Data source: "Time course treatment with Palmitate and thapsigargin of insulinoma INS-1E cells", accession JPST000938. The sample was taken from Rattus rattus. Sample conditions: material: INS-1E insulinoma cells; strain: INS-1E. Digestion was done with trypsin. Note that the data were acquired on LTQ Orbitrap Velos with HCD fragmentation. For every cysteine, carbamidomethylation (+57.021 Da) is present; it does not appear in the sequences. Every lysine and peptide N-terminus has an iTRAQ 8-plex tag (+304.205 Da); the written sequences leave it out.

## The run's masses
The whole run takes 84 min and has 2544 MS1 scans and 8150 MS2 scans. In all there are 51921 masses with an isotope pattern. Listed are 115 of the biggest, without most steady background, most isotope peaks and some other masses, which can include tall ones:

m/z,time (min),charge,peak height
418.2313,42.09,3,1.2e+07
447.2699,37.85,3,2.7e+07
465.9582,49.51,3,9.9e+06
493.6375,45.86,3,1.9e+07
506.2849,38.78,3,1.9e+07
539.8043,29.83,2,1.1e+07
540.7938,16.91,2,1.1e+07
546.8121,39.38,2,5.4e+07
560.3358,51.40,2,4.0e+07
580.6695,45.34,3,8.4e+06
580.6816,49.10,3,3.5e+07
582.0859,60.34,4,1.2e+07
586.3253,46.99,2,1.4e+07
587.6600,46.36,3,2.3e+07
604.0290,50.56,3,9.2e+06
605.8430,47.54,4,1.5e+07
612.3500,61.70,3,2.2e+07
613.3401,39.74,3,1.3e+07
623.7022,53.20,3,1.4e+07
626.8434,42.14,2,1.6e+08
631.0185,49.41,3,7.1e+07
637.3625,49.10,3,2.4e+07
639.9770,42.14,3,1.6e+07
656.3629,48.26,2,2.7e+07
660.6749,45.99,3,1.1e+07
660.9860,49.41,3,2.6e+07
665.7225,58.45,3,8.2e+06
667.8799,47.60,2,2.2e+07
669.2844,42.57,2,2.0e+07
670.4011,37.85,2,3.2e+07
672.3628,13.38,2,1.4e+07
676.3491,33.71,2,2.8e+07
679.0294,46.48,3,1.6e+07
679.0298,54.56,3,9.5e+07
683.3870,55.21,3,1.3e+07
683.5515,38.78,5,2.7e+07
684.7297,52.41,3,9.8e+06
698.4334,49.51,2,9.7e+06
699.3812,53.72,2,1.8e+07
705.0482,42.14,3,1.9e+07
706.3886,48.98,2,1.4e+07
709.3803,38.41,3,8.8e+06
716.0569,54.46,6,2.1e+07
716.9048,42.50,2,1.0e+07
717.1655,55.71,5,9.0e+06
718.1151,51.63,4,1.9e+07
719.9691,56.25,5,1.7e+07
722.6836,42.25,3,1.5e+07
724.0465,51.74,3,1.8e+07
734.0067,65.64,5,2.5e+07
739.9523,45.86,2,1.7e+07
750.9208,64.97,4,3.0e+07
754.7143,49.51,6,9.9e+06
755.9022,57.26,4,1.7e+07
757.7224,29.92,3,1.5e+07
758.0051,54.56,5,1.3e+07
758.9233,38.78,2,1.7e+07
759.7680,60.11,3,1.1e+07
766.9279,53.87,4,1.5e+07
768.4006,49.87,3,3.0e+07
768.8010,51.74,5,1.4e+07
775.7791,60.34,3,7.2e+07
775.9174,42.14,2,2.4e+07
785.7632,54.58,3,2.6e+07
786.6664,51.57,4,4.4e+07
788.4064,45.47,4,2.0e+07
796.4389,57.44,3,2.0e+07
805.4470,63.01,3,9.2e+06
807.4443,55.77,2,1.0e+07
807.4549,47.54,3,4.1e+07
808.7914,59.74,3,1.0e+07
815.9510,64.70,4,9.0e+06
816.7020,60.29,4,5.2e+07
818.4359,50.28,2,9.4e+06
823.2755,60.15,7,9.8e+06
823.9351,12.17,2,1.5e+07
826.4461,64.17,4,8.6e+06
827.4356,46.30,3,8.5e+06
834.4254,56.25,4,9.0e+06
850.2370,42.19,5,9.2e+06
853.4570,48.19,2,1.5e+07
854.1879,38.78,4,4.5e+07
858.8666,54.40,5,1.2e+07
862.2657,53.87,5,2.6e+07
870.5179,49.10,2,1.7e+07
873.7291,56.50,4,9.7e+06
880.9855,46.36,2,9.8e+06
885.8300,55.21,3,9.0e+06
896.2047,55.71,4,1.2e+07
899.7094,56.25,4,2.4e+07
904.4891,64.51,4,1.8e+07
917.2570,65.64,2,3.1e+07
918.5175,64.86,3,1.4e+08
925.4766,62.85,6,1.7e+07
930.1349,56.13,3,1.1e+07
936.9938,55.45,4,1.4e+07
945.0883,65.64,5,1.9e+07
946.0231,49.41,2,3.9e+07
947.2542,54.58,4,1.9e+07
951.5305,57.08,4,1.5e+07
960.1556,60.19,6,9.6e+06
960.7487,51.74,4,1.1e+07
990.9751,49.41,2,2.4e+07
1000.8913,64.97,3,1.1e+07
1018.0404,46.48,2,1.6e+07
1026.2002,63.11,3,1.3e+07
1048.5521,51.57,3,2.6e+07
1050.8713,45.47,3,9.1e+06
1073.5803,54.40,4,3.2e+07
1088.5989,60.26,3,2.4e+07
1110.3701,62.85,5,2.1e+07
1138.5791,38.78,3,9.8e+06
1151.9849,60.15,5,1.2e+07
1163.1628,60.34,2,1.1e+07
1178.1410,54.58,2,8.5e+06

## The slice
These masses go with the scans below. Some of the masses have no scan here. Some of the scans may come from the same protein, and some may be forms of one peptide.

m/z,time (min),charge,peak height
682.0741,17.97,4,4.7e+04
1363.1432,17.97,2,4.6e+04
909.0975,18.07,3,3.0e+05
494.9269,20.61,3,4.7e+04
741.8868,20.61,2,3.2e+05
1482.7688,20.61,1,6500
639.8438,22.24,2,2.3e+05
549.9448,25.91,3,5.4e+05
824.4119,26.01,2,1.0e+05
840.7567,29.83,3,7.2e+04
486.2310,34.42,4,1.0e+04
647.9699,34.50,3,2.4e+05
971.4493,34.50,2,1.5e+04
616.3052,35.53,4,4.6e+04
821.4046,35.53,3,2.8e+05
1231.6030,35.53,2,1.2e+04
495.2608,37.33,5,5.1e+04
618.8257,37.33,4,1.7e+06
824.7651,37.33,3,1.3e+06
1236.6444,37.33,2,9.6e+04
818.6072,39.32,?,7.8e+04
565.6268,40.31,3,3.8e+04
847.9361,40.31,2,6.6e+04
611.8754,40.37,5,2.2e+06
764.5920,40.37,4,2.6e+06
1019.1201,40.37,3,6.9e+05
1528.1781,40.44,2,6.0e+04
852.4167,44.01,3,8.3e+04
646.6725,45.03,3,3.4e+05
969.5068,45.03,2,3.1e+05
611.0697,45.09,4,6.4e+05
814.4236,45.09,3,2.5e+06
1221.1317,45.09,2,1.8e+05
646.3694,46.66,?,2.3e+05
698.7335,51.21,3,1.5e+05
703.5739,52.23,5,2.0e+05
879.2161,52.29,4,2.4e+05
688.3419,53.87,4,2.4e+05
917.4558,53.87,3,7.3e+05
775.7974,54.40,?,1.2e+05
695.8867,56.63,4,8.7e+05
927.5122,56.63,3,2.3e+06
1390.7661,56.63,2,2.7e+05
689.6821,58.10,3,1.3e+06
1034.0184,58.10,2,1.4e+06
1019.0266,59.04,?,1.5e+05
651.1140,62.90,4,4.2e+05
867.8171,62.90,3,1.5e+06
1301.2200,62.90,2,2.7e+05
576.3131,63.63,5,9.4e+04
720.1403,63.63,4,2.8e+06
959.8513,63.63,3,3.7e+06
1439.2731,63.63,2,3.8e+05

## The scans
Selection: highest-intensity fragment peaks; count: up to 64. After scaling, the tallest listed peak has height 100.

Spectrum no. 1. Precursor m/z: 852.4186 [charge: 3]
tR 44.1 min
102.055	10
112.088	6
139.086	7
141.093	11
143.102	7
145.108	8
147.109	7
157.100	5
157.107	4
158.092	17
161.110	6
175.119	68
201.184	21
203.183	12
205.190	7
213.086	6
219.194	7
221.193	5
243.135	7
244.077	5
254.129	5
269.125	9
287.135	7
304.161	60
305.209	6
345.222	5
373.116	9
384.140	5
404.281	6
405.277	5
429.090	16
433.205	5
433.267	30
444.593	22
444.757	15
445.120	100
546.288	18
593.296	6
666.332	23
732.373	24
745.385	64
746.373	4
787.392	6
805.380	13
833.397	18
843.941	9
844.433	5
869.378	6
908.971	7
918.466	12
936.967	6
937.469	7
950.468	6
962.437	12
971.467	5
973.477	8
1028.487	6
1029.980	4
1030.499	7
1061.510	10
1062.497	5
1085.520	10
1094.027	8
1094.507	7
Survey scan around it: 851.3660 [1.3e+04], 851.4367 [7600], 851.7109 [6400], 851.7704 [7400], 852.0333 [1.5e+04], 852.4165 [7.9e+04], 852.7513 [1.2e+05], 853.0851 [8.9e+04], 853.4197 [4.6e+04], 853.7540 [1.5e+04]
Proposed peptide: QCM(ox)EIIENRVESAEIEER (confidence 0.99)
Labelled peaks: 175.119: y1 | 304.161: y2 | 433.205: y3 | 546.288: y4 | 746.373: y6 | 833.397: y7 | 962.437: y8 | 1061.510: y9 | 666.332: y11²⁺ | 787.392: y13²⁺ | 843.941: y14²⁺ | 433.267: b1 | 593.296: b2 | 869.378: b4 | 157.107: y1-H2O | 158.092: y1-NH3 | 287.135: y2-NH3 | 973.477: y16-NH3²⁺ | 805.380: b4-CH4SO | 918.466: b5-CH4SO | 405.277: a1 | 102.055: Imm-E | 112.088: Imm-R-NH3 | 305.209: tag ion | 844.433: y14²⁺ M+1 | 1062.497: y9 M+1

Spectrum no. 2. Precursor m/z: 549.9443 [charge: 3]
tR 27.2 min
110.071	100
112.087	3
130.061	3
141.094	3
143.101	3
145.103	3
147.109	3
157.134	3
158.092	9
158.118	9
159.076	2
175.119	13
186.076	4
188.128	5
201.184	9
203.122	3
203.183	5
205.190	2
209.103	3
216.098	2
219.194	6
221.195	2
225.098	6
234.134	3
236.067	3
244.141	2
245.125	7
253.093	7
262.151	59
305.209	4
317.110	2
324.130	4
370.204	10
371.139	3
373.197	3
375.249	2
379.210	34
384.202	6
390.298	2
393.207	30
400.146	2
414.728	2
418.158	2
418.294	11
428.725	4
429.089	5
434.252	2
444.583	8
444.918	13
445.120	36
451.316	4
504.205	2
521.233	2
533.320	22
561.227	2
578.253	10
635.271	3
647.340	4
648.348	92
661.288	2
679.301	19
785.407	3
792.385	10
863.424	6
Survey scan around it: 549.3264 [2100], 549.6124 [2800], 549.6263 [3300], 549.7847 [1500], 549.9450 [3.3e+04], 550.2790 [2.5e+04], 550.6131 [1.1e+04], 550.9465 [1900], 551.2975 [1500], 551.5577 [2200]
Proposed peptide: LDDHAITGGSDSR (confidence 0.99)
Labelled peaks: 175.119: y1 | 262.151: y2 | 521.233: y5 | 578.253: y6 | 679.301: y7 | 792.385: y8 | 863.424: y9 | 418.294: b1 | 533.320: b2 | 648.348: b3 | 785.407: b4 | 393.207: b4²⁺ | 428.725: b5²⁺ | 158.092: y1-NH3 | 244.141: y2-H2O | 245.125: y2-NH3 | 504.205: y5-NH3 | 561.227: y6-NH3 | 661.288: y7-H2O | 384.202: b4-H2O²⁺ | 390.298: a1 | 159.076: int(TG) | 209.103: int(HA) | 216.098: int(TGG) | 225.098: int(DH-CO) | 253.093: int(DH) | 317.110: int(GGSD) | 324.130: int(DHA) | 110.071: Imm-H | 112.087: Imm-R-NH3 | 305.209: tag ion

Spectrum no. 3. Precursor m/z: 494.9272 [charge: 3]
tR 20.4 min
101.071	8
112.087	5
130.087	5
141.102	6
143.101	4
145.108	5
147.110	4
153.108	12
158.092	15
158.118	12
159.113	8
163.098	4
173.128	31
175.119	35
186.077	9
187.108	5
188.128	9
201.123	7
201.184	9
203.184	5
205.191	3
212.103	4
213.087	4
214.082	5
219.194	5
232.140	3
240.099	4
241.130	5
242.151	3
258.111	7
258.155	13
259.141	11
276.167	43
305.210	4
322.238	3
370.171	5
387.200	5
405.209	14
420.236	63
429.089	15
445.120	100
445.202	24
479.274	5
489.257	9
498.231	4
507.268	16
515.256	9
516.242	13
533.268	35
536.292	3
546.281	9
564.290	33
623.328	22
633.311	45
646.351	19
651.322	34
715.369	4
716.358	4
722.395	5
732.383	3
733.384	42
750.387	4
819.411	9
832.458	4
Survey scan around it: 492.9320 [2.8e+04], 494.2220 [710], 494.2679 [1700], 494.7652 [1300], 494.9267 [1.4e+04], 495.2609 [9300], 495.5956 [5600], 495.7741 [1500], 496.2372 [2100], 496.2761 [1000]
Proposed peptide: DSGSVSLQETR (confidence 0.99)
Labelled peaks: 175.119: y1 | 276.167: y2 | 405.209: y3 | 533.268: y4 | 646.351: y5 | 733.384: y6 | 832.458: y7 | 420.236: b1 | 507.268: b2 | 564.290: b3 | 651.322: b4 | 750.387: b5 | 158.092: y1-NH3 | 258.155: y2-H2O | 259.141: y2-NH3 | 387.200: y3-H2O | 515.256: y4-H2O | 516.242: y4-NH3 | 715.369: y6-H2O | 716.358: y6-NH3 | 546.281: b3-H2O | 633.311: b4-H2O | 732.383: b5-H2O | 819.411: b6-H2O | 479.274: a2 | 536.292: a3 | 623.328: a4 | 722.395: a5 | 489.257: precursor-NH3³⁺ | 159.113: int(SV-CO) | 173.128: int(SL-CO) | 187.108: int(SV) | 201.123: int(SL) | 240.099: int(QE-H2O) | 242.151: int(LQ) | 258.111: int(QE) | 101.071: Imm-Q | 112.087: Imm-R-NH3 | 305.210: tag ion

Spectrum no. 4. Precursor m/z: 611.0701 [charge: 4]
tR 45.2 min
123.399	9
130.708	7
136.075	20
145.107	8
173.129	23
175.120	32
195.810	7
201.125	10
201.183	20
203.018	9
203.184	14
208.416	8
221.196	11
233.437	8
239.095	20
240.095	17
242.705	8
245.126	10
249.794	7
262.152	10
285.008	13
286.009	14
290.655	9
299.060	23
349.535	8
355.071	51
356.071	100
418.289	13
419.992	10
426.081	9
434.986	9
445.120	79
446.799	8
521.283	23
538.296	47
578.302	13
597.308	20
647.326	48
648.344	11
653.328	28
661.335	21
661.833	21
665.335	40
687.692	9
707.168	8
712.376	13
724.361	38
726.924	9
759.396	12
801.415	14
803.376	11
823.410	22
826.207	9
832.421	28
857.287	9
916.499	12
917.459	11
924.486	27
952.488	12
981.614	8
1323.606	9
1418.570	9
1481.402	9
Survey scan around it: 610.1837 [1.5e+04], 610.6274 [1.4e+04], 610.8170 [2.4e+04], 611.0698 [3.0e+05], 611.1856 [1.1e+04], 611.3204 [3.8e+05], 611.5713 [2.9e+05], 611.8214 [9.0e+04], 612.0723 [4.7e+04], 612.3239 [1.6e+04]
Proposed peptide: TDGSISGDRQPVTVADYISR (confidence 0.99)
Labelled peaks: 175.120: y1 | 262.152: y2 | 538.296: y4 | 653.328: y5 | 724.361: y6 | 823.410: y7 | 924.486: y8 | 832.421: y15²⁺ | 521.283: b2 | 578.302: b3 | 665.335: b4 | 597.308: b9²⁺ | 661.335: b10²⁺ | 759.396: b12²⁺ | 952.488: b16²⁺ | 245.126: y2-NH3 | 647.326: b4-H2O | 801.415: b13-NH3²⁺ | 173.129: int(SI-CO) | 201.125: int(SI) | 136.075: Imm-Y | 661.833: b10²⁺ M+1

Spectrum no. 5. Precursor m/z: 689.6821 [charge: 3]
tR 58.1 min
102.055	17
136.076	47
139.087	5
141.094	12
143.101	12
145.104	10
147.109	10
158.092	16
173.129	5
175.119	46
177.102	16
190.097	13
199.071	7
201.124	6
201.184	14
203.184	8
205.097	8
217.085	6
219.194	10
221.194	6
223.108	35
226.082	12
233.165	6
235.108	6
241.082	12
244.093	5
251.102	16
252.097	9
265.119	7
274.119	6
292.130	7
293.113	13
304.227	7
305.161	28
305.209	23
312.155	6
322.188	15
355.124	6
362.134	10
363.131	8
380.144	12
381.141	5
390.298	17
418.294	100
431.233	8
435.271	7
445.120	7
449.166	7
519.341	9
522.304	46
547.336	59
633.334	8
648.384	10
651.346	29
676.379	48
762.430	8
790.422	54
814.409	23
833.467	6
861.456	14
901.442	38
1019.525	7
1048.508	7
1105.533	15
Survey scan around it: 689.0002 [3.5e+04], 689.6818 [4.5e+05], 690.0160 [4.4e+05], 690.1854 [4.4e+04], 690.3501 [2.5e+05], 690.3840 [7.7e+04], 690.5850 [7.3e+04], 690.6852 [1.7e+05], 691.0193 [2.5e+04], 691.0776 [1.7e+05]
Proposed peptide: IEENATGFSYESLFR (confidence 0.99)
Labelled peaks: 175.119: y1 | 322.188: y2 | 435.271: y3 | 522.304: y4 | 651.346: y5 | 814.409: y6 | 901.442: y7 | 1048.508: y8 | 1105.533: y9 | 418.294: b1 | 547.336: b2 | 676.379: b3 | 790.422: b4 | 861.456: b5 | 1019.525: b7 | 158.092: y1-NH3 | 305.161: y2-NH3 | 633.334: y5-H2O | 390.298: a1 | 519.341: a2 | 648.384: a3 | 762.430: a4 | 833.467: a5 | 173.129: int(SL-CO) | 177.102: int(GF-CO) | 199.071: int(ES-H2O) | 201.124: int(SL) | 205.097: int(GF) | 217.085: int(ES) | 223.108: int(SY-CO) | 226.082: int(EN-H2O) | 235.108: int(FS) | 244.093: int(EN) | 251.102: int(SY) | 265.119: int(YE-CO) | 274.119: int(GFS-H2O) | 292.130: int(GFS) | 293.113: int(YE) | 362.134: int(SYE-H2O) | 380.144: int(SYE) | 102.055: Imm-E | 136.076: Imm-Y | 305.209: tag ion | 381.141: int(SYE) M+1

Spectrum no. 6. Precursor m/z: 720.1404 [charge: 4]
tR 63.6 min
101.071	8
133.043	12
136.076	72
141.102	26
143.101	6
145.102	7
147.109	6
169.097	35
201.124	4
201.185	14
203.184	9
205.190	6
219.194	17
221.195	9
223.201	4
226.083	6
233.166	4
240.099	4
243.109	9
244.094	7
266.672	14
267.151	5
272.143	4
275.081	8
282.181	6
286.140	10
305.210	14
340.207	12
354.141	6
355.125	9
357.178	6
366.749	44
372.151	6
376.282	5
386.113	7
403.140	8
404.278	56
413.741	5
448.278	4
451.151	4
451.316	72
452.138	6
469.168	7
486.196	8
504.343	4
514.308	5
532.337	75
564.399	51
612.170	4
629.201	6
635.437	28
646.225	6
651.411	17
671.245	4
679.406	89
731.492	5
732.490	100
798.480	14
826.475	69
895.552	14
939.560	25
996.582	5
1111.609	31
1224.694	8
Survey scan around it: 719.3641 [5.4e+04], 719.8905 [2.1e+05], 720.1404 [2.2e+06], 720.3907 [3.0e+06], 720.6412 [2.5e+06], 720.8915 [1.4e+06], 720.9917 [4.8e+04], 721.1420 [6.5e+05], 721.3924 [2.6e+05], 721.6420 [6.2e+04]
Proposed peptide: VQFFIGDLCNQQDLYPALK (confidence 0.99)
Labelled peaks: 451.316: y1 | 564.399: y2 | 635.437: y3 | 732.490: y4 | 366.749: y4²⁺ | 895.552: y5 | 448.278: y5²⁺ | 404.278: b1 | 532.337: b2 | 679.406: b3 | 826.475: b4 | 939.560: b5 | 996.582: b6 | 1111.609: b7 | 1224.694: b8 | 376.282: a1 | 504.343: a2 | 651.411: a3 | 798.480: a4 | 141.102: int(PA-CO) | 169.097: int(PA) | 243.109: int(NQ) | 244.094: int(QD) | 275.081: int(CN) | 282.181: int(PAL) | 286.140: int(IGD) | 357.178: int(QDL) | 372.151: int(QQD) | 403.140: int(CNQ) | 486.196: int(NQQD) | 101.071: Imm-Q | 133.043: Imm-C(cam) | 136.076: Imm-Y | 305.210: tag ion

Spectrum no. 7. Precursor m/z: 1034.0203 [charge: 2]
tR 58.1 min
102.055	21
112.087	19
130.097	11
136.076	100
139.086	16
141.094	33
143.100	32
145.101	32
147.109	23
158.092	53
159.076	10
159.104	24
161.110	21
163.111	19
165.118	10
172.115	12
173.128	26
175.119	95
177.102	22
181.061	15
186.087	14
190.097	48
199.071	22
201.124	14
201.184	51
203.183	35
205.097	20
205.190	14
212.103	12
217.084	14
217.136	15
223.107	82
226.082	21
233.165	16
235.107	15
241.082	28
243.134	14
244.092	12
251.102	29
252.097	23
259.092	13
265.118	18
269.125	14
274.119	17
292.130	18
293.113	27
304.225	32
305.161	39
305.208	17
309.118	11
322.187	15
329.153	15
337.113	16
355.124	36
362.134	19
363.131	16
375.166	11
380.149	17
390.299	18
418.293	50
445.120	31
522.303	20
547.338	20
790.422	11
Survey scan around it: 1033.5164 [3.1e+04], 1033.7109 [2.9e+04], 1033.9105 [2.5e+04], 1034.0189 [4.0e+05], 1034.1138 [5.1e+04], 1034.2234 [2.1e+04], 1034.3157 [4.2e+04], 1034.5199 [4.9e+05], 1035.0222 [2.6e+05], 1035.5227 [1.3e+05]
Same neutral mass as scan 5, at another charge and at about the same time. Recurring here: scan 5's b1, b2, b4, y1, y2 and y4.
Proposed peptide: IEENATGFSYESLFR (confidence 0.90)
Labelled peaks: 175.119: y1 | 322.187: y2 | 522.303: y4 | 418.293: b1 | 547.338: b2 | 790.422: b4 | 158.092: y1-NH3 | 305.161: y2-NH3 | 390.299: a1 | 274.119: int(GFS-H2O) | 292.130: int(GFS) | 362.134: int(SYE-H2O) | 380.149: int(SYE) | 102.055: Imm-E | 112.087: Imm-R-NH3 | 136.076: Imm-Y | 305.208: tag ion

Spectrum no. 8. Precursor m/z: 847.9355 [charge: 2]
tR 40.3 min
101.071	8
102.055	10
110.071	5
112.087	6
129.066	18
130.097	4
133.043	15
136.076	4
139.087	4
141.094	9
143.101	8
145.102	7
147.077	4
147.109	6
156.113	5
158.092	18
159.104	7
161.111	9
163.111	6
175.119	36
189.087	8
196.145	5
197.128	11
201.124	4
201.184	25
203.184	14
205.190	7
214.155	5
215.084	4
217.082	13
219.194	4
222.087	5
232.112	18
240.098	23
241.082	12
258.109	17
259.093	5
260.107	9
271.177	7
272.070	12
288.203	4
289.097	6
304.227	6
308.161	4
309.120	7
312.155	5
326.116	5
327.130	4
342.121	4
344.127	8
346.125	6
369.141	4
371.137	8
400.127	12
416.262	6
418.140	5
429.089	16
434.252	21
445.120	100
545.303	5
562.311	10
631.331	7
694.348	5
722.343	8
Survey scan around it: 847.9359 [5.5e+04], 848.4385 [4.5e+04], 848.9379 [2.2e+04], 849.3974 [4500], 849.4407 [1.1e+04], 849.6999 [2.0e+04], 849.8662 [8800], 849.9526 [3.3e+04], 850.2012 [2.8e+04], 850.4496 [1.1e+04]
Proposed peptide: EQCVLSEEQIR (confidence 0.99)
Labelled peaks: 175.119: y1 | 288.203: y2 | 416.262: y3 | 545.303: y4 | 434.252: b1 | 562.311: b2 | 722.343: b3 | 158.092: y1-NH3 | 271.177: y2-NH3 | 694.348: a3 | 101.071: Imm-Q | 102.055: Imm-E | 112.087: Imm-R-NH3 | 133.043: Imm-C(cam)

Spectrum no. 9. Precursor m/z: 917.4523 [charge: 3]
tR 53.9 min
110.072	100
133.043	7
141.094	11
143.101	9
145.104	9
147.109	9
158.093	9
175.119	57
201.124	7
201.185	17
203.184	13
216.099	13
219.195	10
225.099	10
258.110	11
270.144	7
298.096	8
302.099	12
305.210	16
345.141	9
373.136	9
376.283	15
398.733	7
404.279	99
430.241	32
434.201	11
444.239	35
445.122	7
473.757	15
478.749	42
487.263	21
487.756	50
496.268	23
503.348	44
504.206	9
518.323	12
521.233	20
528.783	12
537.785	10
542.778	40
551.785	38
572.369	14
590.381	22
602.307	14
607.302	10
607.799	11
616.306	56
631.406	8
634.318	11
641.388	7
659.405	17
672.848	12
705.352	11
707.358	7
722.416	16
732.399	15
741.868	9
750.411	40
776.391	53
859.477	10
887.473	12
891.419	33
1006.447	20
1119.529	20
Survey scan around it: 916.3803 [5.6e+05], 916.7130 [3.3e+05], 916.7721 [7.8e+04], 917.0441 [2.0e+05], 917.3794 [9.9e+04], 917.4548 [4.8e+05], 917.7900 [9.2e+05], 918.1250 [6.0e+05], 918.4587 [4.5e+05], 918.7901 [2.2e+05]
Proposed peptide: VVSCHSQELSSILDDAALSGSDR (confidence 0.99)
Labelled peaks: 175.119: y1 | 434.201: y4 | 521.233: y5 | 634.318: y6 | 705.352: y7 | 776.391: y8 | 891.419: y9 | 1006.447: y10 | 1119.529: y11 | 404.279: b1 | 503.348: b2 | 590.381: b3 | 750.411: b4 | 887.473: b5 | 444.239: b5²⁺ | 487.756: b6²⁺ | 551.785: b7²⁺ | 616.306: b8²⁺ | 672.848: b9²⁺ | 158.093: y1-NH3 | 504.206: y5-NH3 | 572.369: b3-H2O | 732.399: b4-H2O | 478.749: b6-H2O²⁺ | 542.778: b7-H2O²⁺ | 607.302: b8-H2O²⁺ | 607.799: b8-NH3²⁺ | 707.358: b10-H2O²⁺ | 376.283: a1 | 722.416: a4 | 859.477: a5 | 201.124: int(LS) | 216.099: int(SQ) | 225.099: int(HS) | 258.110: int(QE) | 298.096: int(CH) | 302.099: int(DDA) | 345.141: int(SQE) | 373.136: int(DDAA) | 110.072: Imm-H | 133.043: Imm-C(cam) | 305.210: tag ion

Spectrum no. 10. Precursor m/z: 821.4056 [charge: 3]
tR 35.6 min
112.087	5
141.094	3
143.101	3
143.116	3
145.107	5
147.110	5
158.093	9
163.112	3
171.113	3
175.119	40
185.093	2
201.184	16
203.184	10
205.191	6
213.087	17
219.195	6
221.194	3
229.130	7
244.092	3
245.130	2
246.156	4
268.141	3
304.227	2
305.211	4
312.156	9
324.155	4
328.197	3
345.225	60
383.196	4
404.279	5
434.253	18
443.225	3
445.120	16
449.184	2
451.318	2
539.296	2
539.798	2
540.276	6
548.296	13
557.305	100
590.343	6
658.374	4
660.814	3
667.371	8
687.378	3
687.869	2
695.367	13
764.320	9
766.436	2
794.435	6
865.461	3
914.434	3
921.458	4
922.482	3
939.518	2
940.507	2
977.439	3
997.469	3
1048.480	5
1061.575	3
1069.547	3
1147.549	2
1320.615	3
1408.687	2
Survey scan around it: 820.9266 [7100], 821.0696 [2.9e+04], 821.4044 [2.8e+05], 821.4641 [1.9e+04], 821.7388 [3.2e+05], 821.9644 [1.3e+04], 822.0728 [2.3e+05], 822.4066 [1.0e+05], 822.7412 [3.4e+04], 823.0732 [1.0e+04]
Proposed peptide: ENFVAGRPPEM(ox)GQGDPDVAR (confidence 0.99)
Labelled peaks: 175.119: y1 | 246.156: y2 | 345.225: y3 | 557.305: y5 | 914.434: y9 | 434.253: b1 | 548.296: b2 | 695.367: b3 | 794.435: b4 | 865.461: b5 | 922.482: b6 | 539.798: b7²⁺ | 158.093: y1-NH3 | 229.130: y2-NH3 | 328.197: y3-NH3 | 443.225: y4-NH3 | 539.296: y5-H2O | 540.276: y5-NH3 | 997.469: y10-CH4SO | 1320.615: y13-CH4SO | 1061.575: b7-NH3 | 667.371: a3 | 766.436: a4 | 143.116: int(VA-CO) | 171.113: int(VA) | 185.093: int(DP-CO) | 213.087: int(DP) | 312.156: int(PDV) | 324.155: int(PPE) | 383.196: int(PDVA) | 112.087: Imm-R-NH3 | 305.211: tag ion

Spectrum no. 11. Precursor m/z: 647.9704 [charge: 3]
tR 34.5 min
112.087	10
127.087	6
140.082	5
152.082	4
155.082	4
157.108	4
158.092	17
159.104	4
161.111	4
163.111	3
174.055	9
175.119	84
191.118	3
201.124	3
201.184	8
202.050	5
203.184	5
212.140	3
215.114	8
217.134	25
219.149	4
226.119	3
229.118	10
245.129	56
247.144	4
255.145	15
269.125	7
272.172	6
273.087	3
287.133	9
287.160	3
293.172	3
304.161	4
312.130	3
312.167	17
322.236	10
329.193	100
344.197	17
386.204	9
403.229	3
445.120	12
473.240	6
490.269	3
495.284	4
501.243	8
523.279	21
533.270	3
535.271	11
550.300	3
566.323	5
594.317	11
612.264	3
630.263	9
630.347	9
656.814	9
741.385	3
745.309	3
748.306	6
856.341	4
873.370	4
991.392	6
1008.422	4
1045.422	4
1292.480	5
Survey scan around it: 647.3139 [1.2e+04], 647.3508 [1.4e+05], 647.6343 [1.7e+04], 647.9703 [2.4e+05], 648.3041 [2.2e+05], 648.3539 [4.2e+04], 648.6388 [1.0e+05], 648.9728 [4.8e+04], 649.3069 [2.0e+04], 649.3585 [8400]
Proposed peptide: W(diox)AFRGDQDEGDGPR (confidence 0.90)
Labelled peaks: 175.119: y1 | 272.172: y2 | 329.193: y3 | 501.243: y5 | 745.309: y7 | 873.370: y8 | 1045.422: y10 | 523.279: b1 | 594.317: b2 | 741.385: b3 | 535.271: b6²⁺ | 656.814: b8²⁺ | 157.108: y1-H2O | 158.092: y1-NH3 | 255.145: y2-NH3 | 312.167: y3-NH3 | 612.264: y6-H2O | 856.341: y8-NH3 | 495.284: a1 | 566.323: a2 | 127.087: int(GP-CO) | 155.082: int(GP) | 112.087: Imm-R-NH3

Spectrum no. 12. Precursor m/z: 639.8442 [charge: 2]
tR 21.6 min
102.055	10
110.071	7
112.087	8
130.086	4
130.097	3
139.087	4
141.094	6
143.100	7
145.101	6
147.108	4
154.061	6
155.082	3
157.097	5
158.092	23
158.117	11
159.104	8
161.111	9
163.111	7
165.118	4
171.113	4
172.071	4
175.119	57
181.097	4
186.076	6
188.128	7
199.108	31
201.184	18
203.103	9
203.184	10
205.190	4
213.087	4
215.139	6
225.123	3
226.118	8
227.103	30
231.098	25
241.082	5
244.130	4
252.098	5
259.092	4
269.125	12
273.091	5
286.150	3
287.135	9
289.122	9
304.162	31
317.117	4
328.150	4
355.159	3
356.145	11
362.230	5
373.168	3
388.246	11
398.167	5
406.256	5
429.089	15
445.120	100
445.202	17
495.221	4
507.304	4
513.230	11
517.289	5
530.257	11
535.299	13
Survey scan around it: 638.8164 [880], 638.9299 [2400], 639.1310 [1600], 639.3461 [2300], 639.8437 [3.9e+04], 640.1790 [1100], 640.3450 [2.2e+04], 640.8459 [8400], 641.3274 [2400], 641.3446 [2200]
Proposed peptide: TELTPEER (confidence 0.99)
Labelled peaks: 175.119: y1 | 304.162: y2 | 530.257: y4 | 406.256: b1 | 535.299: b2 | 158.092: y1-NH3 | 286.150: y2-H2O | 287.135: y2-NH3 | 513.230: y4-NH3 | 517.289: b2-H2O | 507.304: a2 | 328.150: int(TPE) | 356.145: int(PEE) | 102.055: Imm-E | 112.087: Imm-R-NH3

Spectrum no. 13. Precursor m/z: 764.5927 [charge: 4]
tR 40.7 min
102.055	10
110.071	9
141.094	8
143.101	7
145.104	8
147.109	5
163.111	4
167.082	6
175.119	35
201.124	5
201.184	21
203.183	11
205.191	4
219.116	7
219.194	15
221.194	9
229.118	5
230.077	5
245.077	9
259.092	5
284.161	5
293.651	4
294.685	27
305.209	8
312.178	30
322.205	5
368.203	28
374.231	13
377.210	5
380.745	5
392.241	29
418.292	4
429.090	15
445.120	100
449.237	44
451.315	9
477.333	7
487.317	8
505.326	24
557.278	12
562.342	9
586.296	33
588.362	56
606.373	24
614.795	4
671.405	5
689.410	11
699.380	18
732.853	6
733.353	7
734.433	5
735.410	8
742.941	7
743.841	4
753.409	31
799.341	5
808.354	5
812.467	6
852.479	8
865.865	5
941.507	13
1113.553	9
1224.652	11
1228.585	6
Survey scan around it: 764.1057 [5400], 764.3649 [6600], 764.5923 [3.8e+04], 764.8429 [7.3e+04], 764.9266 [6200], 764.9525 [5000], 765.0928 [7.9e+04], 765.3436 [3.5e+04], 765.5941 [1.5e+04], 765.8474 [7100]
Proposed peptide: SLTM(ox)VEDNDDEEEDGDELLHHHR (confidence 0.99)
Labelled peaks: 175.119: y1 | 312.178: y2 | 449.237: y3 | 586.296: y4 | 293.651: y4²⁺ | 699.380: y5 | 812.467: y6 | 941.507: y7 | 1113.553: y9 | 557.278: y9²⁺ | 1228.585: y10 | 614.795: y10²⁺ | 743.841: y12²⁺ | 808.354: y13²⁺ | 865.865: y14²⁺ | 392.241: b1 | 505.326: b2 | 606.373: b3 | 753.409: b4 | 852.479: b5 | 799.341: y13-H2O²⁺ | 487.317: b2-H2O | 588.362: b3-H2O | 689.410: b4-CH4SO | 735.410: b4-H2O | 477.333: a2 | 201.124: int(VE-CO) | 229.118: int(VE) | 230.077: int(DN) | 245.077: int(ED) | 259.092: int(EE) | 102.055: Imm-E | 110.071: Imm-H | 305.209: tag ion

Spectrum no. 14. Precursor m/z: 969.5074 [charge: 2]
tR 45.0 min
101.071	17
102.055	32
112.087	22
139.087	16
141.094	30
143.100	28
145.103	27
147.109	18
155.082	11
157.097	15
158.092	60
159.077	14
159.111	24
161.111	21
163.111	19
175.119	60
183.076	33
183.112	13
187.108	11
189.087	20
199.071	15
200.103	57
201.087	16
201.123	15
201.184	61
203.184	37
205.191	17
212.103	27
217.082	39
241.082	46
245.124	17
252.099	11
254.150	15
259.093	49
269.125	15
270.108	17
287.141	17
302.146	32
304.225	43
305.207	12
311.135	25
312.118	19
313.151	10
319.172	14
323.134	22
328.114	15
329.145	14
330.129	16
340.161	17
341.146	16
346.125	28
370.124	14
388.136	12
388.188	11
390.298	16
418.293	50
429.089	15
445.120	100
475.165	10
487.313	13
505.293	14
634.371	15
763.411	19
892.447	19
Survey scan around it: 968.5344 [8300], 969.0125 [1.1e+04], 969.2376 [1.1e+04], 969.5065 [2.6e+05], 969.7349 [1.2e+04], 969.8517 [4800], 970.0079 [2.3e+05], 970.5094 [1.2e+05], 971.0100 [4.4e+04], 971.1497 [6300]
Proposed peptide: LSEEEAQASAISVGSR (confidence 0.90)
Labelled peaks: 175.119: y1 | 319.172: y3 | 418.293: b1 | 634.371: b3 | 763.411: b4 | 892.447: b5 | 158.092: y1-NH3 | 245.124: y2-NH3 | 302.146: y3-NH3 | 487.313: b2-H2O | 390.298: a1 | 311.135: int(EAQ-H2O) | 312.118: int(EEA-H2O) | 328.114: int(SEE-H2O) | 329.145: int(EAQ) | 330.129: int(EEA) | 346.125: int(SEE) | 370.124: int(EEE-H2O) | 388.136: int(EEE) | 475.165: int(SEEE) | 101.071: Imm-Q | 102.055: Imm-E | 112.087: Imm-R-NH3 | 305.207: tag ion

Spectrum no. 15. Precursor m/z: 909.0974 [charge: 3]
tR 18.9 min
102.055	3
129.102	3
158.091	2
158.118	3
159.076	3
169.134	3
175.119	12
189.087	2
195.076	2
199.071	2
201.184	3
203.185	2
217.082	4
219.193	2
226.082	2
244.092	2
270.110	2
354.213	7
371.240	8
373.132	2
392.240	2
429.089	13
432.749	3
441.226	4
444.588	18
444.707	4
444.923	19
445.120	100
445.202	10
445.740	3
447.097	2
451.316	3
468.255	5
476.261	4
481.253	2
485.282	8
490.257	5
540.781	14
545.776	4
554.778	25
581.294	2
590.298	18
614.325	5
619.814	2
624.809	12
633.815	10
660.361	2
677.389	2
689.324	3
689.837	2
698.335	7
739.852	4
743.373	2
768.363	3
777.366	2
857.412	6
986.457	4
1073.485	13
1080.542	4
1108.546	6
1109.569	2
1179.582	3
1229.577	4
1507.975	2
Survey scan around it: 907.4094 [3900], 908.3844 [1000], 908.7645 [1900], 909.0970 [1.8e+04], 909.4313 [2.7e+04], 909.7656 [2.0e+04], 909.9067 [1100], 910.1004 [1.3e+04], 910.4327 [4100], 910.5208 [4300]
Proposed peptide: SREQSSEASETGVSENEENPVR (confidence 0.99)
Labelled peaks: 175.119: y1 | 371.240: y3 | 485.282: y4 | 614.325: y5 | 743.373: y6 | 857.412: y7 | 986.457: y8 | 1073.485: y9 | 1229.577: y11 | 392.240: b1 | 677.389: b3 | 490.257: b6²⁺ | 1108.546: b7 | 554.778: b7²⁺ | 1179.582: b8 | 590.298: b8²⁺ | 633.815: b9²⁺ | 698.335: b10²⁺ | 777.366: b12²⁺ | 158.091: y1-NH3 | 354.213: y3-NH3 | 468.255: y4-NH3 | 660.361: b3-NH3 | 481.253: b6-H2O²⁺ | 545.776: b7-H2O²⁺ | 581.294: b8-H2O²⁺ | 624.809: b9-H2O²⁺ | 689.324: b10-H2O²⁺ | 739.852: b11-H2O²⁺ | 768.363: b12-H2O²⁺ | 159.076: int(AS) | 189.087: int(SE-CO) | 199.071: int(SE-H2O) | 217.082: int(SE) | 226.082: int(EN-H2O) | 244.092: int(EN) | 373.132: int(ENE) | 102.055: Imm-E | 689.837: b10-H2O²⁺ M+1

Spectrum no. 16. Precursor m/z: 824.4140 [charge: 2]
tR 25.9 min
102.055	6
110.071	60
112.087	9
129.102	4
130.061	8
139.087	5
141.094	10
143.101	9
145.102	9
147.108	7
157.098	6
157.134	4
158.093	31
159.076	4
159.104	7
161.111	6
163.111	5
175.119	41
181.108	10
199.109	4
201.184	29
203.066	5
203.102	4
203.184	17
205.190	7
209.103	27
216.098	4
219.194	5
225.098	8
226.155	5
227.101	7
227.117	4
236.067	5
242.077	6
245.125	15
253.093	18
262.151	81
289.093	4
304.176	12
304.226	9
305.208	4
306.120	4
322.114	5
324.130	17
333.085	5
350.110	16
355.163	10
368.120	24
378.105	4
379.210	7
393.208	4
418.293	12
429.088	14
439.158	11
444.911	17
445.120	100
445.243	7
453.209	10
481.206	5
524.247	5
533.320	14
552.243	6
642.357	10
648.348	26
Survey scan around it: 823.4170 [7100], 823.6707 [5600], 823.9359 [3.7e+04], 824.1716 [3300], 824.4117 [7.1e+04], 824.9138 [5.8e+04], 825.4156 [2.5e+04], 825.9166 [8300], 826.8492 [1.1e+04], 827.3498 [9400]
Same neutral mass as scan 2, at another charge. Shared peaks include that scan's b1, b2, b3, y1 and y2.
Proposed peptide: LDDHAITGGSDSR (confidence 0.90)
Labelled peaks: 175.119: y1 | 262.151: y2 | 418.293: b1 | 533.320: b2 | 648.348: b3 | 158.093: y1-NH3 | 245.125: y2-NH3 | 216.098: int(TGG) | 324.130: int(DHA) | 368.120: int(DDH) | 439.158: int(DDHA) | 110.071: Imm-H | 112.087: Imm-R-NH3 | 305.208: tag ion

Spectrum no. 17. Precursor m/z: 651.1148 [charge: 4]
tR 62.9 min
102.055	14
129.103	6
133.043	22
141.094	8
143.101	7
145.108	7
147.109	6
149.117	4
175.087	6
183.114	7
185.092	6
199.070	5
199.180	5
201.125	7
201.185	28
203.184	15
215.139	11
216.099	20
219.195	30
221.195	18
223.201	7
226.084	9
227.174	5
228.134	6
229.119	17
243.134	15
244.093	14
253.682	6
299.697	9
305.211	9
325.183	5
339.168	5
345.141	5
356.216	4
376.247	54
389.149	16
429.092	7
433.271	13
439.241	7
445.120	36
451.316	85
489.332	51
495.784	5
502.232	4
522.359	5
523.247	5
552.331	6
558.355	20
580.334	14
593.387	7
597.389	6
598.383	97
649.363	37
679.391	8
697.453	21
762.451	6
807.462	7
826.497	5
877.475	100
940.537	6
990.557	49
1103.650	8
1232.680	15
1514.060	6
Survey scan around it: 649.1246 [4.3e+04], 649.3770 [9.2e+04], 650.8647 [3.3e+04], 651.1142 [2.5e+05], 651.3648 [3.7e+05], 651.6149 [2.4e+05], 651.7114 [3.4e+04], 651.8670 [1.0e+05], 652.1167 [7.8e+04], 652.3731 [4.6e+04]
Proposed peptide: ALCLDLLELNTTNEVFK (confidence 0.99)
Labelled peaks: 451.316: y1 | 598.383: y2 | 299.697: y2²⁺ | 697.453: y3 | 826.497: y4 | 940.537: y5 | 376.247: b1 | 489.332: b2 | 649.363: b3 | 762.451: b4 | 877.475: b5 | 990.557: b6 | 1103.650: b7 | 1232.680: b8 | 199.180: int(LL-CO) | 201.125: int(LD-CO) | 215.139: int(LE-CO) | 216.099: int(NT) | 226.084: int(NE-H2O) | 227.174: int(LL) | 228.134: int(LN) | 229.119: int(LD) | 243.134: int(LE) | 244.093: int(NE) | 345.141: int(TNE) | 356.216: int(LLE) | 389.149: int(CLD) | 502.232: int(LCLD) | 102.055: Imm-E | 133.043: Imm-C(cam) | 305.211: tag ion

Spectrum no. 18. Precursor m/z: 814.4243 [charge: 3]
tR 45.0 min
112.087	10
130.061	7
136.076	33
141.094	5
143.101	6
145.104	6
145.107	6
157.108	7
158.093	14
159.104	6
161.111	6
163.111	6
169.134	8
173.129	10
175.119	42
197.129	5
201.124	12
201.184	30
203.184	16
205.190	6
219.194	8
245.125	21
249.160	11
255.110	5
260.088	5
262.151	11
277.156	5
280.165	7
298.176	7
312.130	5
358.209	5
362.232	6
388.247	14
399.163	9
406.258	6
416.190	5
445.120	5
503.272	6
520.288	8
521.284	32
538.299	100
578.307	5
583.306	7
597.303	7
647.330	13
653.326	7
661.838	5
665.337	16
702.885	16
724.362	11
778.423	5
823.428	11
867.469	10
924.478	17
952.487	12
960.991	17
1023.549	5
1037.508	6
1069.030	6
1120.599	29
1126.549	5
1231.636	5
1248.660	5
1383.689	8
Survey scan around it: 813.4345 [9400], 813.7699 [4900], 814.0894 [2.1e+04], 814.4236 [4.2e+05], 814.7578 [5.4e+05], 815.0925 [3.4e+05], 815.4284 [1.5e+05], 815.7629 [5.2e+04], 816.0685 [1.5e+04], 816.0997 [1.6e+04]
Same neutral mass as scan 4, at another charge and at about the same time. Shared peaks include scan 4's b16²⁺, y1, y2, y4, y5, y6, y7 and y8.
Proposed peptide: TDGSISGDRQPVTVADYISR (confidence 0.99)
Labelled peaks: 175.119: y1 | 262.151: y2 | 538.299: y4 | 653.326: y5 | 724.362: y6 | 823.428: y7 | 924.478: y8 | 1023.549: y9 | 1120.599: y10 | 1248.660: y11 | 702.885: y12²⁺ | 960.991: y18²⁺ | 406.258: b1 | 521.284: b2 | 578.307: b3 | 665.337: b4 | 778.423: b5 | 1037.508: b8 | 597.303: b9²⁺ | 952.487: b16²⁺ | 157.108: y1-H2O | 158.093: y1-NH3 | 245.125: y2-NH3 | 358.209: y3-NH3 | 520.288: y4-H2O | 1231.636: y11-NH3 | 503.272: b2-H2O | 647.330: b4-H2O | 169.134: int(PV-CO) | 173.129: int(SI-CO) | 197.129: int(PV) | 201.124: int(SI) | 249.160: int(YI-CO) | 260.088: int(DGS) | 277.156: int(YI) | 280.165: int(PVT-H2O) | 298.176: int(PVT) | 416.190: int(SGDR) | 583.306: int(PVTVAD) | 112.087: Imm-R-NH3 | 136.076: Imm-Y

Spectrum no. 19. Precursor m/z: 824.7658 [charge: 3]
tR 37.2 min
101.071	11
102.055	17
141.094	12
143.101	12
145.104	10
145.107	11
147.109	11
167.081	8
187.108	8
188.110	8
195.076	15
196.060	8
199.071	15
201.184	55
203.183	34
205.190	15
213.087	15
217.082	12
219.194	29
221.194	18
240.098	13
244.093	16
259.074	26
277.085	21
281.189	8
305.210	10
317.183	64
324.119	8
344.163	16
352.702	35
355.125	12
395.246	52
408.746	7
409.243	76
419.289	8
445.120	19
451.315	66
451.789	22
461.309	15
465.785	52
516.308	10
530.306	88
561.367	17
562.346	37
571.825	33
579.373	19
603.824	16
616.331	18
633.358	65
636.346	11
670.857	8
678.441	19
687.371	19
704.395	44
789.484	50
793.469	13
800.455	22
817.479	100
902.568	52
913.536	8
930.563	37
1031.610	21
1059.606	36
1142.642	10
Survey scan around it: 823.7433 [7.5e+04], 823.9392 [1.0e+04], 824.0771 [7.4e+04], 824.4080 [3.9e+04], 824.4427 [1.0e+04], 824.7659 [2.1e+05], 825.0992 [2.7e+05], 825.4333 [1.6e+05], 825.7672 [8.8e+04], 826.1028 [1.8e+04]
Proposed peptide: RGDALIEM(ox)ESEQDVQK (confidence 0.99)
Labelled peaks: 451.315: y1 | 579.373: y2 | 678.441: y3 | 793.469: y4 | 461.309: b1 | 633.358: b3 | 317.183: b3²⁺ | 704.395: b4 | 352.702: b4²⁺ | 817.479: b5 | 409.243: b5²⁺ | 930.563: b6 | 465.785: b6²⁺ | 1059.606: b7 | 530.306: b7²⁺ | 603.824: b8²⁺ | 561.367: y2-H2O | 562.346: y2-NH3 | 616.331: b3-NH3 | 687.371: b4-NH3 | 800.455: b5-NH3 | 913.536: b6-NH3 | 1142.642: b8-CH4SO | 789.484: a5 | 902.568: a6 | 1031.610: a7 | 199.071: int(ES-H2O) | 217.082: int(ES) | 244.093: int(QD) | 259.074: int(EM(ox)-H2O) | 277.085: int(EM(ox)) | 101.071: Imm-Q | 102.055: Imm-E | 305.210: tag ion

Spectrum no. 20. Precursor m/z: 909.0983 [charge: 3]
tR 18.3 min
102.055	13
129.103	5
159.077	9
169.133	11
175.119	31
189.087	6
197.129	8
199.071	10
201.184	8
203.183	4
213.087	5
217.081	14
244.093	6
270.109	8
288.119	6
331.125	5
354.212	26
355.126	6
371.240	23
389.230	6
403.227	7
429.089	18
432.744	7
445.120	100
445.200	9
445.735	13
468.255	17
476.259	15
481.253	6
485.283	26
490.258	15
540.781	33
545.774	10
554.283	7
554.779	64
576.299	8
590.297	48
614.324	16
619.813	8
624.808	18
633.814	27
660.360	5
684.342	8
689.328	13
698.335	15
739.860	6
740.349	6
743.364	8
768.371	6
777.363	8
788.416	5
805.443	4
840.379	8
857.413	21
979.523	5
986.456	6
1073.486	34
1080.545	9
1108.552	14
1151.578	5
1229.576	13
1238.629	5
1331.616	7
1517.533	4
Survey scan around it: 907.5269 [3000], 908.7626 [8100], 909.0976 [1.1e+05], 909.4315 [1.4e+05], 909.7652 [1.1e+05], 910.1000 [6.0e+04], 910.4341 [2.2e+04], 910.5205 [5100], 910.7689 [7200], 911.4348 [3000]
The same precursor as scan 15. Recurring here: that scan's y3, y4, y5, y6, y7, y8, y9 and y11.
Proposed peptide: SREQSSEASETGVSENEENPVR (confidence 0.99)
Labelled peaks: 175.119: y1 | 371.240: y3 | 485.283: y4 | 614.324: y5 | 743.364: y6 | 857.413: y7 | 986.456: y8 | 1073.486: y9 | 1229.576: y11 | 805.443: b4 | 403.227: b4²⁺ | 490.258: b6²⁺ | 1108.552: b7 | 554.779: b7²⁺ | 590.297: b8²⁺ | 633.814: b9²⁺ | 698.335: b10²⁺ | 777.363: b12²⁺ | 354.212: y3-NH3 | 468.255: y4-NH3 | 840.379: y7-NH3 | 660.360: b3-NH3 | 788.416: b4-NH3 | 481.253: b6-H2O²⁺ | 545.774: b7-H2O²⁺ | 624.808: b9-H2O²⁺ | 689.328: b10-H2O²⁺ | 739.860: b11-H2O²⁺ | 740.349: b11-NH3²⁺ | 768.371: b12-H2O²⁺ | 1080.545: a7 | 159.077: int(AS) | 169.133: int(PV-CO) | 189.087: int(SE-CO) | 197.129: int(PV) | 199.071: int(SE-H2O) | 217.081: int(SE) | 244.093: int(EN) | 270.109: int(SEA-H2O) | 288.119: int(SEA) | 331.125: int(SEN) | 102.055: Imm-E

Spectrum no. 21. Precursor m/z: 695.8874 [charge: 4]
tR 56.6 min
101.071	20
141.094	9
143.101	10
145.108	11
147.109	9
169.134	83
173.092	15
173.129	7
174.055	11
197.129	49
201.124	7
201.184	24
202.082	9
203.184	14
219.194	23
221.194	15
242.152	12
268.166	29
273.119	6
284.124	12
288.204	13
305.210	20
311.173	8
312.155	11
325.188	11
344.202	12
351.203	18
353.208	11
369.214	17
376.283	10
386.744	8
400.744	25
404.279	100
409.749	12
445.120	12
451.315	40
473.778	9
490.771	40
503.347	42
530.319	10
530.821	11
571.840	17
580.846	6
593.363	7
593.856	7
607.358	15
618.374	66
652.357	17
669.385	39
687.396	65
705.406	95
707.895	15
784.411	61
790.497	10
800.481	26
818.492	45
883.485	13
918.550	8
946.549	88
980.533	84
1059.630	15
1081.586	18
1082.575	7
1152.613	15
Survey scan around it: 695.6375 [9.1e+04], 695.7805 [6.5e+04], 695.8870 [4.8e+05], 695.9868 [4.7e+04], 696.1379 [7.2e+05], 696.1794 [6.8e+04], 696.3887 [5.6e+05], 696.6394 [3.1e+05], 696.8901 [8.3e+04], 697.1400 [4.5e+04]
Proposed peptide: VVDSLQLTASNPVATPVDW(diox)K (confidence 0.90)
Labelled peaks: 451.315: y1 | 669.385: y2 | 784.411: y3 | 883.485: y4 | 980.533: y5 | 490.771: y5²⁺ | 1081.586: y6 | 1152.613: y7 | 404.279: b1 | 503.347: b2 | 618.374: b3 | 705.406: b4 | 818.492: b5 | 946.549: b6 | 1059.630: b7 | 652.357: y2-NH3 | 687.396: b4-H2O | 800.481: b5-H2O | 376.283: a1 | 790.497: a5 | 918.550: a6 | 169.134: int(PV-CO) | 173.092: int(TA) | 173.129: int(SL-CO) | 197.129: int(PV) | 201.124: int(SL) | 202.082: int(SN) | 242.152: int(LQ) | 268.166: int(PVA) | 273.119: int(ASN) | 311.173: int(NPV) | 312.155: int(PVD) | 369.214: int(PVAT) | 101.071: Imm-Q | 305.210: tag ion | 1082.575: y6 M+1

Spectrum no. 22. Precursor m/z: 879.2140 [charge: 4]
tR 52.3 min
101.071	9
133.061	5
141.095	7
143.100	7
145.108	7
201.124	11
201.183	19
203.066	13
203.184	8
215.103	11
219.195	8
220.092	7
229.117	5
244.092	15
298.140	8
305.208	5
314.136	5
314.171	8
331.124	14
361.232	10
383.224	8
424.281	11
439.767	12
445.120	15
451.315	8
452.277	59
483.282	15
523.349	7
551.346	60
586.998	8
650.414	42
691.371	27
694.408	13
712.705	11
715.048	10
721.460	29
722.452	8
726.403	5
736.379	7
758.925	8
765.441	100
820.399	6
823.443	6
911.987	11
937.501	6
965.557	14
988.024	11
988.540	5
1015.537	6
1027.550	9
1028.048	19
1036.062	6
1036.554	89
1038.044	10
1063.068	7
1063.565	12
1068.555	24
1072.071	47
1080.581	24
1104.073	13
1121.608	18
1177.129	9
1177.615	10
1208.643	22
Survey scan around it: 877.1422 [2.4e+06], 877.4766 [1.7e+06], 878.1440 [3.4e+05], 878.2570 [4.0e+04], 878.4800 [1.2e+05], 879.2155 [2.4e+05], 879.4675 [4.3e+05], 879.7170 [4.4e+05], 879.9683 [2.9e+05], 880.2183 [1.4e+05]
Proposed peptide: FVVDLSDQVAPTDIEEGM(ox)RVGVDRNK (confidence 0.99)
Labelled peaks: 451.315: y1 | 721.460: y3 | 361.232: y3²⁺ | 726.403: y10²⁺ | 911.987: y13²⁺ | 1068.555: y16²⁺ | 712.705: y16³⁺ | 1104.073: y17²⁺ | 736.379: y17³⁺ | 452.277: b1 | 551.346: b2 | 650.414: b3 | 765.441: b4 | 965.557: b6 | 1080.581: b7 | 1208.643: b8 | 694.408: y10-CH4SO²⁺ | 1036.554: y16-CH4SO²⁺ | 1072.071: y17-CH4SO²⁺ | 424.281: a1 | 523.349: a2 | 201.124: int(LS) | 203.066: int(SD) | 215.103: int(VD) | 229.117: int(DL) | 244.092: int(DQ) | 314.136: int(PTD) | 314.171: int(VVD) | 331.124: int(SDQ) | 101.071: Imm-Q | 305.208: tag ion | 722.452: y3 M+1

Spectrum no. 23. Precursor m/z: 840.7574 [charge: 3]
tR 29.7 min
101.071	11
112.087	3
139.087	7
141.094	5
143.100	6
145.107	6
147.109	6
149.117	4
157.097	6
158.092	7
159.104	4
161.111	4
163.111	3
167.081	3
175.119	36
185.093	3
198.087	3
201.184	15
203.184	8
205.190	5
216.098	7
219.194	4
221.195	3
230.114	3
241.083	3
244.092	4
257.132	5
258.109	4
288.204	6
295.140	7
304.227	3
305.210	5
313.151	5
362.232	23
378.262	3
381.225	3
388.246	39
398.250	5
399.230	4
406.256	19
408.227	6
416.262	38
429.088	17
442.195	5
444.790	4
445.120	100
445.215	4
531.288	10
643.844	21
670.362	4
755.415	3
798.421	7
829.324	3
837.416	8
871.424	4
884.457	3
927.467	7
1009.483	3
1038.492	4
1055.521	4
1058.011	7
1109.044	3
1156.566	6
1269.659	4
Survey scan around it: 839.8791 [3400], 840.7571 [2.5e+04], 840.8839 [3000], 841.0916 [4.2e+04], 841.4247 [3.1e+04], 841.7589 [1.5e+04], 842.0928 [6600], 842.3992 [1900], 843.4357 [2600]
Proposed peptide: TPSQEGSQDLTQEQRDQLR (confidence 0.99)
Labelled peaks: 175.119: y1 | 288.204: y2 | 416.262: y3 | 531.288: y4 | 408.227: y6²⁺ | 643.844: y10²⁺ | 837.416: y14²⁺ | 1009.483: y17²⁺ | 1058.011: y18²⁺ | 406.256: b1 | 158.092: y1-NH3 | 398.250: y3-H2O | 399.230: y3-NH3 | 670.362: y5-NH3 | 798.421: y6-NH3 | 927.467: y7-NH3 | 1055.521: y8-NH3 | 1156.566: y9-NH3 | 1269.659: y10-NH3 | 378.262: a1 | 295.140: int(PSQ-H2O) | 313.151: int(PSQ) | 442.195: int(PSQE) | 101.071: Imm-Q | 112.087: Imm-R-NH3 | 305.210: tag ion

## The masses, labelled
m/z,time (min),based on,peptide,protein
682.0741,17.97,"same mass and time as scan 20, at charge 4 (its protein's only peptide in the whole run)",SREQSSEASETGVSENEENPVR,Pds5a (rests on one peptide)
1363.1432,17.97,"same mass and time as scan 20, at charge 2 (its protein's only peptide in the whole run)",SREQSSEASETGVSENEENPVR,Pds5a (rests on one peptide)
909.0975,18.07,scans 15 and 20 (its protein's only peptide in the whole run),SREQSSEASETGVSENEENPVR,Pds5a (rests on one peptide)
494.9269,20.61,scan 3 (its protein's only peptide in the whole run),DSGSVSLQETR,Slk (rests on one peptide)
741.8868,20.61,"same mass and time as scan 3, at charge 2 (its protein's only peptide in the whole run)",DSGSVSLQETR,Slk (rests on one peptide)
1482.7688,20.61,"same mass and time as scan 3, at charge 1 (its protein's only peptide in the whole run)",DSGSVSLQETR,Slk (rests on one peptide)
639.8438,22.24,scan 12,TELTPEER,Utrn
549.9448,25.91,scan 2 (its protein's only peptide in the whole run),LDDHAITGGSDSR,Tbl3 (rests on one peptide)
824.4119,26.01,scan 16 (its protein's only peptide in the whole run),LDDHAITGGSDSR,Tbl3 (rests on one peptide)
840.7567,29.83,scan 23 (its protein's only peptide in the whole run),TPSQEGSQDLTQEQRDQLR,Pex1 (rests on one peptide)
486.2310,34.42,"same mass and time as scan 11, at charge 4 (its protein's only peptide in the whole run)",W(diox)AFRGDQDEGDGPR,Pnma8b (rests on one peptide)
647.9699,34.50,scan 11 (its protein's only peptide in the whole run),W(diox)AFRGDQDEGDGPR,Pnma8b (rests on one peptide)
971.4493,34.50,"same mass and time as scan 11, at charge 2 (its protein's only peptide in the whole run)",W(diox)AFRGDQDEGDGPR,Pnma8b (rests on one peptide)
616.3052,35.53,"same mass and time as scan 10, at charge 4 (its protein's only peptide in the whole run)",ENFVAGRPPEM(ox)GQGDPDVAR,Fcsk (rests on one peptide)
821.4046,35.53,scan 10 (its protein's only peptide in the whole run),ENFVAGRPPEM(ox)GQGDPDVAR,Fcsk (rests on one peptide)
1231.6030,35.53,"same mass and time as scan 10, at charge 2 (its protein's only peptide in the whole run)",ENFVAGRPPEM(ox)GQGDPDVAR,Fcsk (rests on one peptide)
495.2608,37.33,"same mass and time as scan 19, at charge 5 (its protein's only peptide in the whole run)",RGDALIEM(ox)ESEQDVQK,Grsf1 (rests on one peptide)
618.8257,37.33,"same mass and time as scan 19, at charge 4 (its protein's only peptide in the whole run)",RGDALIEM(ox)ESEQDVQK,Grsf1 (rests on one peptide)
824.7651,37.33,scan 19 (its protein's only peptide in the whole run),RGDALIEM(ox)ESEQDVQK,Grsf1 (rests on one peptide)
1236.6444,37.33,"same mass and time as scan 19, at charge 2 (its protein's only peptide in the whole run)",RGDALIEM(ox)ESEQDVQK,Grsf1 (rests on one peptide)
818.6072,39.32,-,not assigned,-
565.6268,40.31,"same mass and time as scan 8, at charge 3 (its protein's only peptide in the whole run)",EQCVLSEEQIR,Nr1h2 (rests on one peptide)
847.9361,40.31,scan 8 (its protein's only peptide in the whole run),EQCVLSEEQIR,Nr1h2 (rests on one peptide)
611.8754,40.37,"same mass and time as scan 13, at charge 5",SLTM(ox)VEDNDDEEEDGDELLHHHR,Lmna
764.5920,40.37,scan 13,SLTM(ox)VEDNDDEEEDGDELLHHHR,Lmna
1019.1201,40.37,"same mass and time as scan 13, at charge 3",SLTM(ox)VEDNDDEEEDGDELLHHHR,Lmna
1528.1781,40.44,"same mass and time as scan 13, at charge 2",SLTM(ox)VEDNDDEEEDGDELLHHHR,Lmna
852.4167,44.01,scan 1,QCM(ox)EIIENRVESAEIEER,Gabpb1
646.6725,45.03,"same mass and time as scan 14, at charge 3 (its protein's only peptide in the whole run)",LSEEEAQASAISVGSR,Tbcb (rests on one peptide)
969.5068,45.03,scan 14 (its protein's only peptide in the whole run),LSEEEAQASAISVGSR,Tbcb (rests on one peptide)
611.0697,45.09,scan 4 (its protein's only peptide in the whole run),TDGSISGDRQPVTVADYISR,Fxr2 (rests on one peptide)
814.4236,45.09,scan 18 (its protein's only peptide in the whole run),TDGSISGDRQPVTVADYISR,Fxr2 (rests on one peptide)
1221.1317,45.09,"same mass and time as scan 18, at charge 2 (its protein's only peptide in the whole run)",TDGSISGDRQPVTVADYISR,Fxr2 (rests on one peptide)
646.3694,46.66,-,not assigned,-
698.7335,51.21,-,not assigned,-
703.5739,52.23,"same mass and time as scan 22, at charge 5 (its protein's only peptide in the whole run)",FVVDLSDQVAPTDIEEGM(ox)RVGVDRNK,Psmc2 (rests on one peptide)
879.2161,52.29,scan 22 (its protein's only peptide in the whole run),FVVDLSDQVAPTDIEEGM(ox)RVGVDRNK,Psmc2 (rests on one peptide)
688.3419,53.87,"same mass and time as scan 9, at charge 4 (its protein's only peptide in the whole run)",VVSCHSQELSSILDDAALSGSDR,Ncapd2 (rests on one peptide)
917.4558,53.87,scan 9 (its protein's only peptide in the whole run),VVSCHSQELSSILDDAALSGSDR,Ncapd2 (rests on one peptide)
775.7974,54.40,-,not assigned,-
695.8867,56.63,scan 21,VVDSLQLTASNPVATPVDW(diox)K,Prdx6
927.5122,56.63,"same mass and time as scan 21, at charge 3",VVDSLQLTASNPVATPVDW(diox)K,Prdx6
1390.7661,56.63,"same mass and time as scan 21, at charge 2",VVDSLQLTASNPVATPVDW(diox)K,Prdx6
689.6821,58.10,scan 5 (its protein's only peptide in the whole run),IEENATGFSYESLFR,Mitd1 (rests on one peptide)
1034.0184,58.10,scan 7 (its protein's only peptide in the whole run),IEENATGFSYESLFR,Mitd1 (rests on one peptide)
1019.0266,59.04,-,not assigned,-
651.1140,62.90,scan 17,ALCLDLLELNTTNEVFK,Utrn
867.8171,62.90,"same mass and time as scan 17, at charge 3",ALCLDLLELNTTNEVFK,Utrn
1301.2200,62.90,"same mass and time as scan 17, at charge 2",ALCLDLLELNTTNEVFK,Utrn
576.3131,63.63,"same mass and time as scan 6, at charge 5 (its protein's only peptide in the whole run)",VQFFIGDLCNQQDLYPALK,Nsdhl (rests on one peptide)
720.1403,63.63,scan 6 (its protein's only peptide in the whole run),VQFFIGDLCNQQDLYPALK,Nsdhl (rests on one peptide)
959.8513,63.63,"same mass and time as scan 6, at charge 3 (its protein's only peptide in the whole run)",VQFFIGDLCNQQDLYPALK,Nsdhl (rests on one peptide)
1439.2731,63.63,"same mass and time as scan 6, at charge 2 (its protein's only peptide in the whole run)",VQFFIGDLCNQQDLYPALK,Nsdhl (rests on one peptide)

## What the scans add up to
- Scans 12 and 17: 2 peptides of Utrophin (Utrn, G3V7L1, Rattus norvegicus). These scans cover residues 2633-2640 and 2862-2878 of its 3419 residues.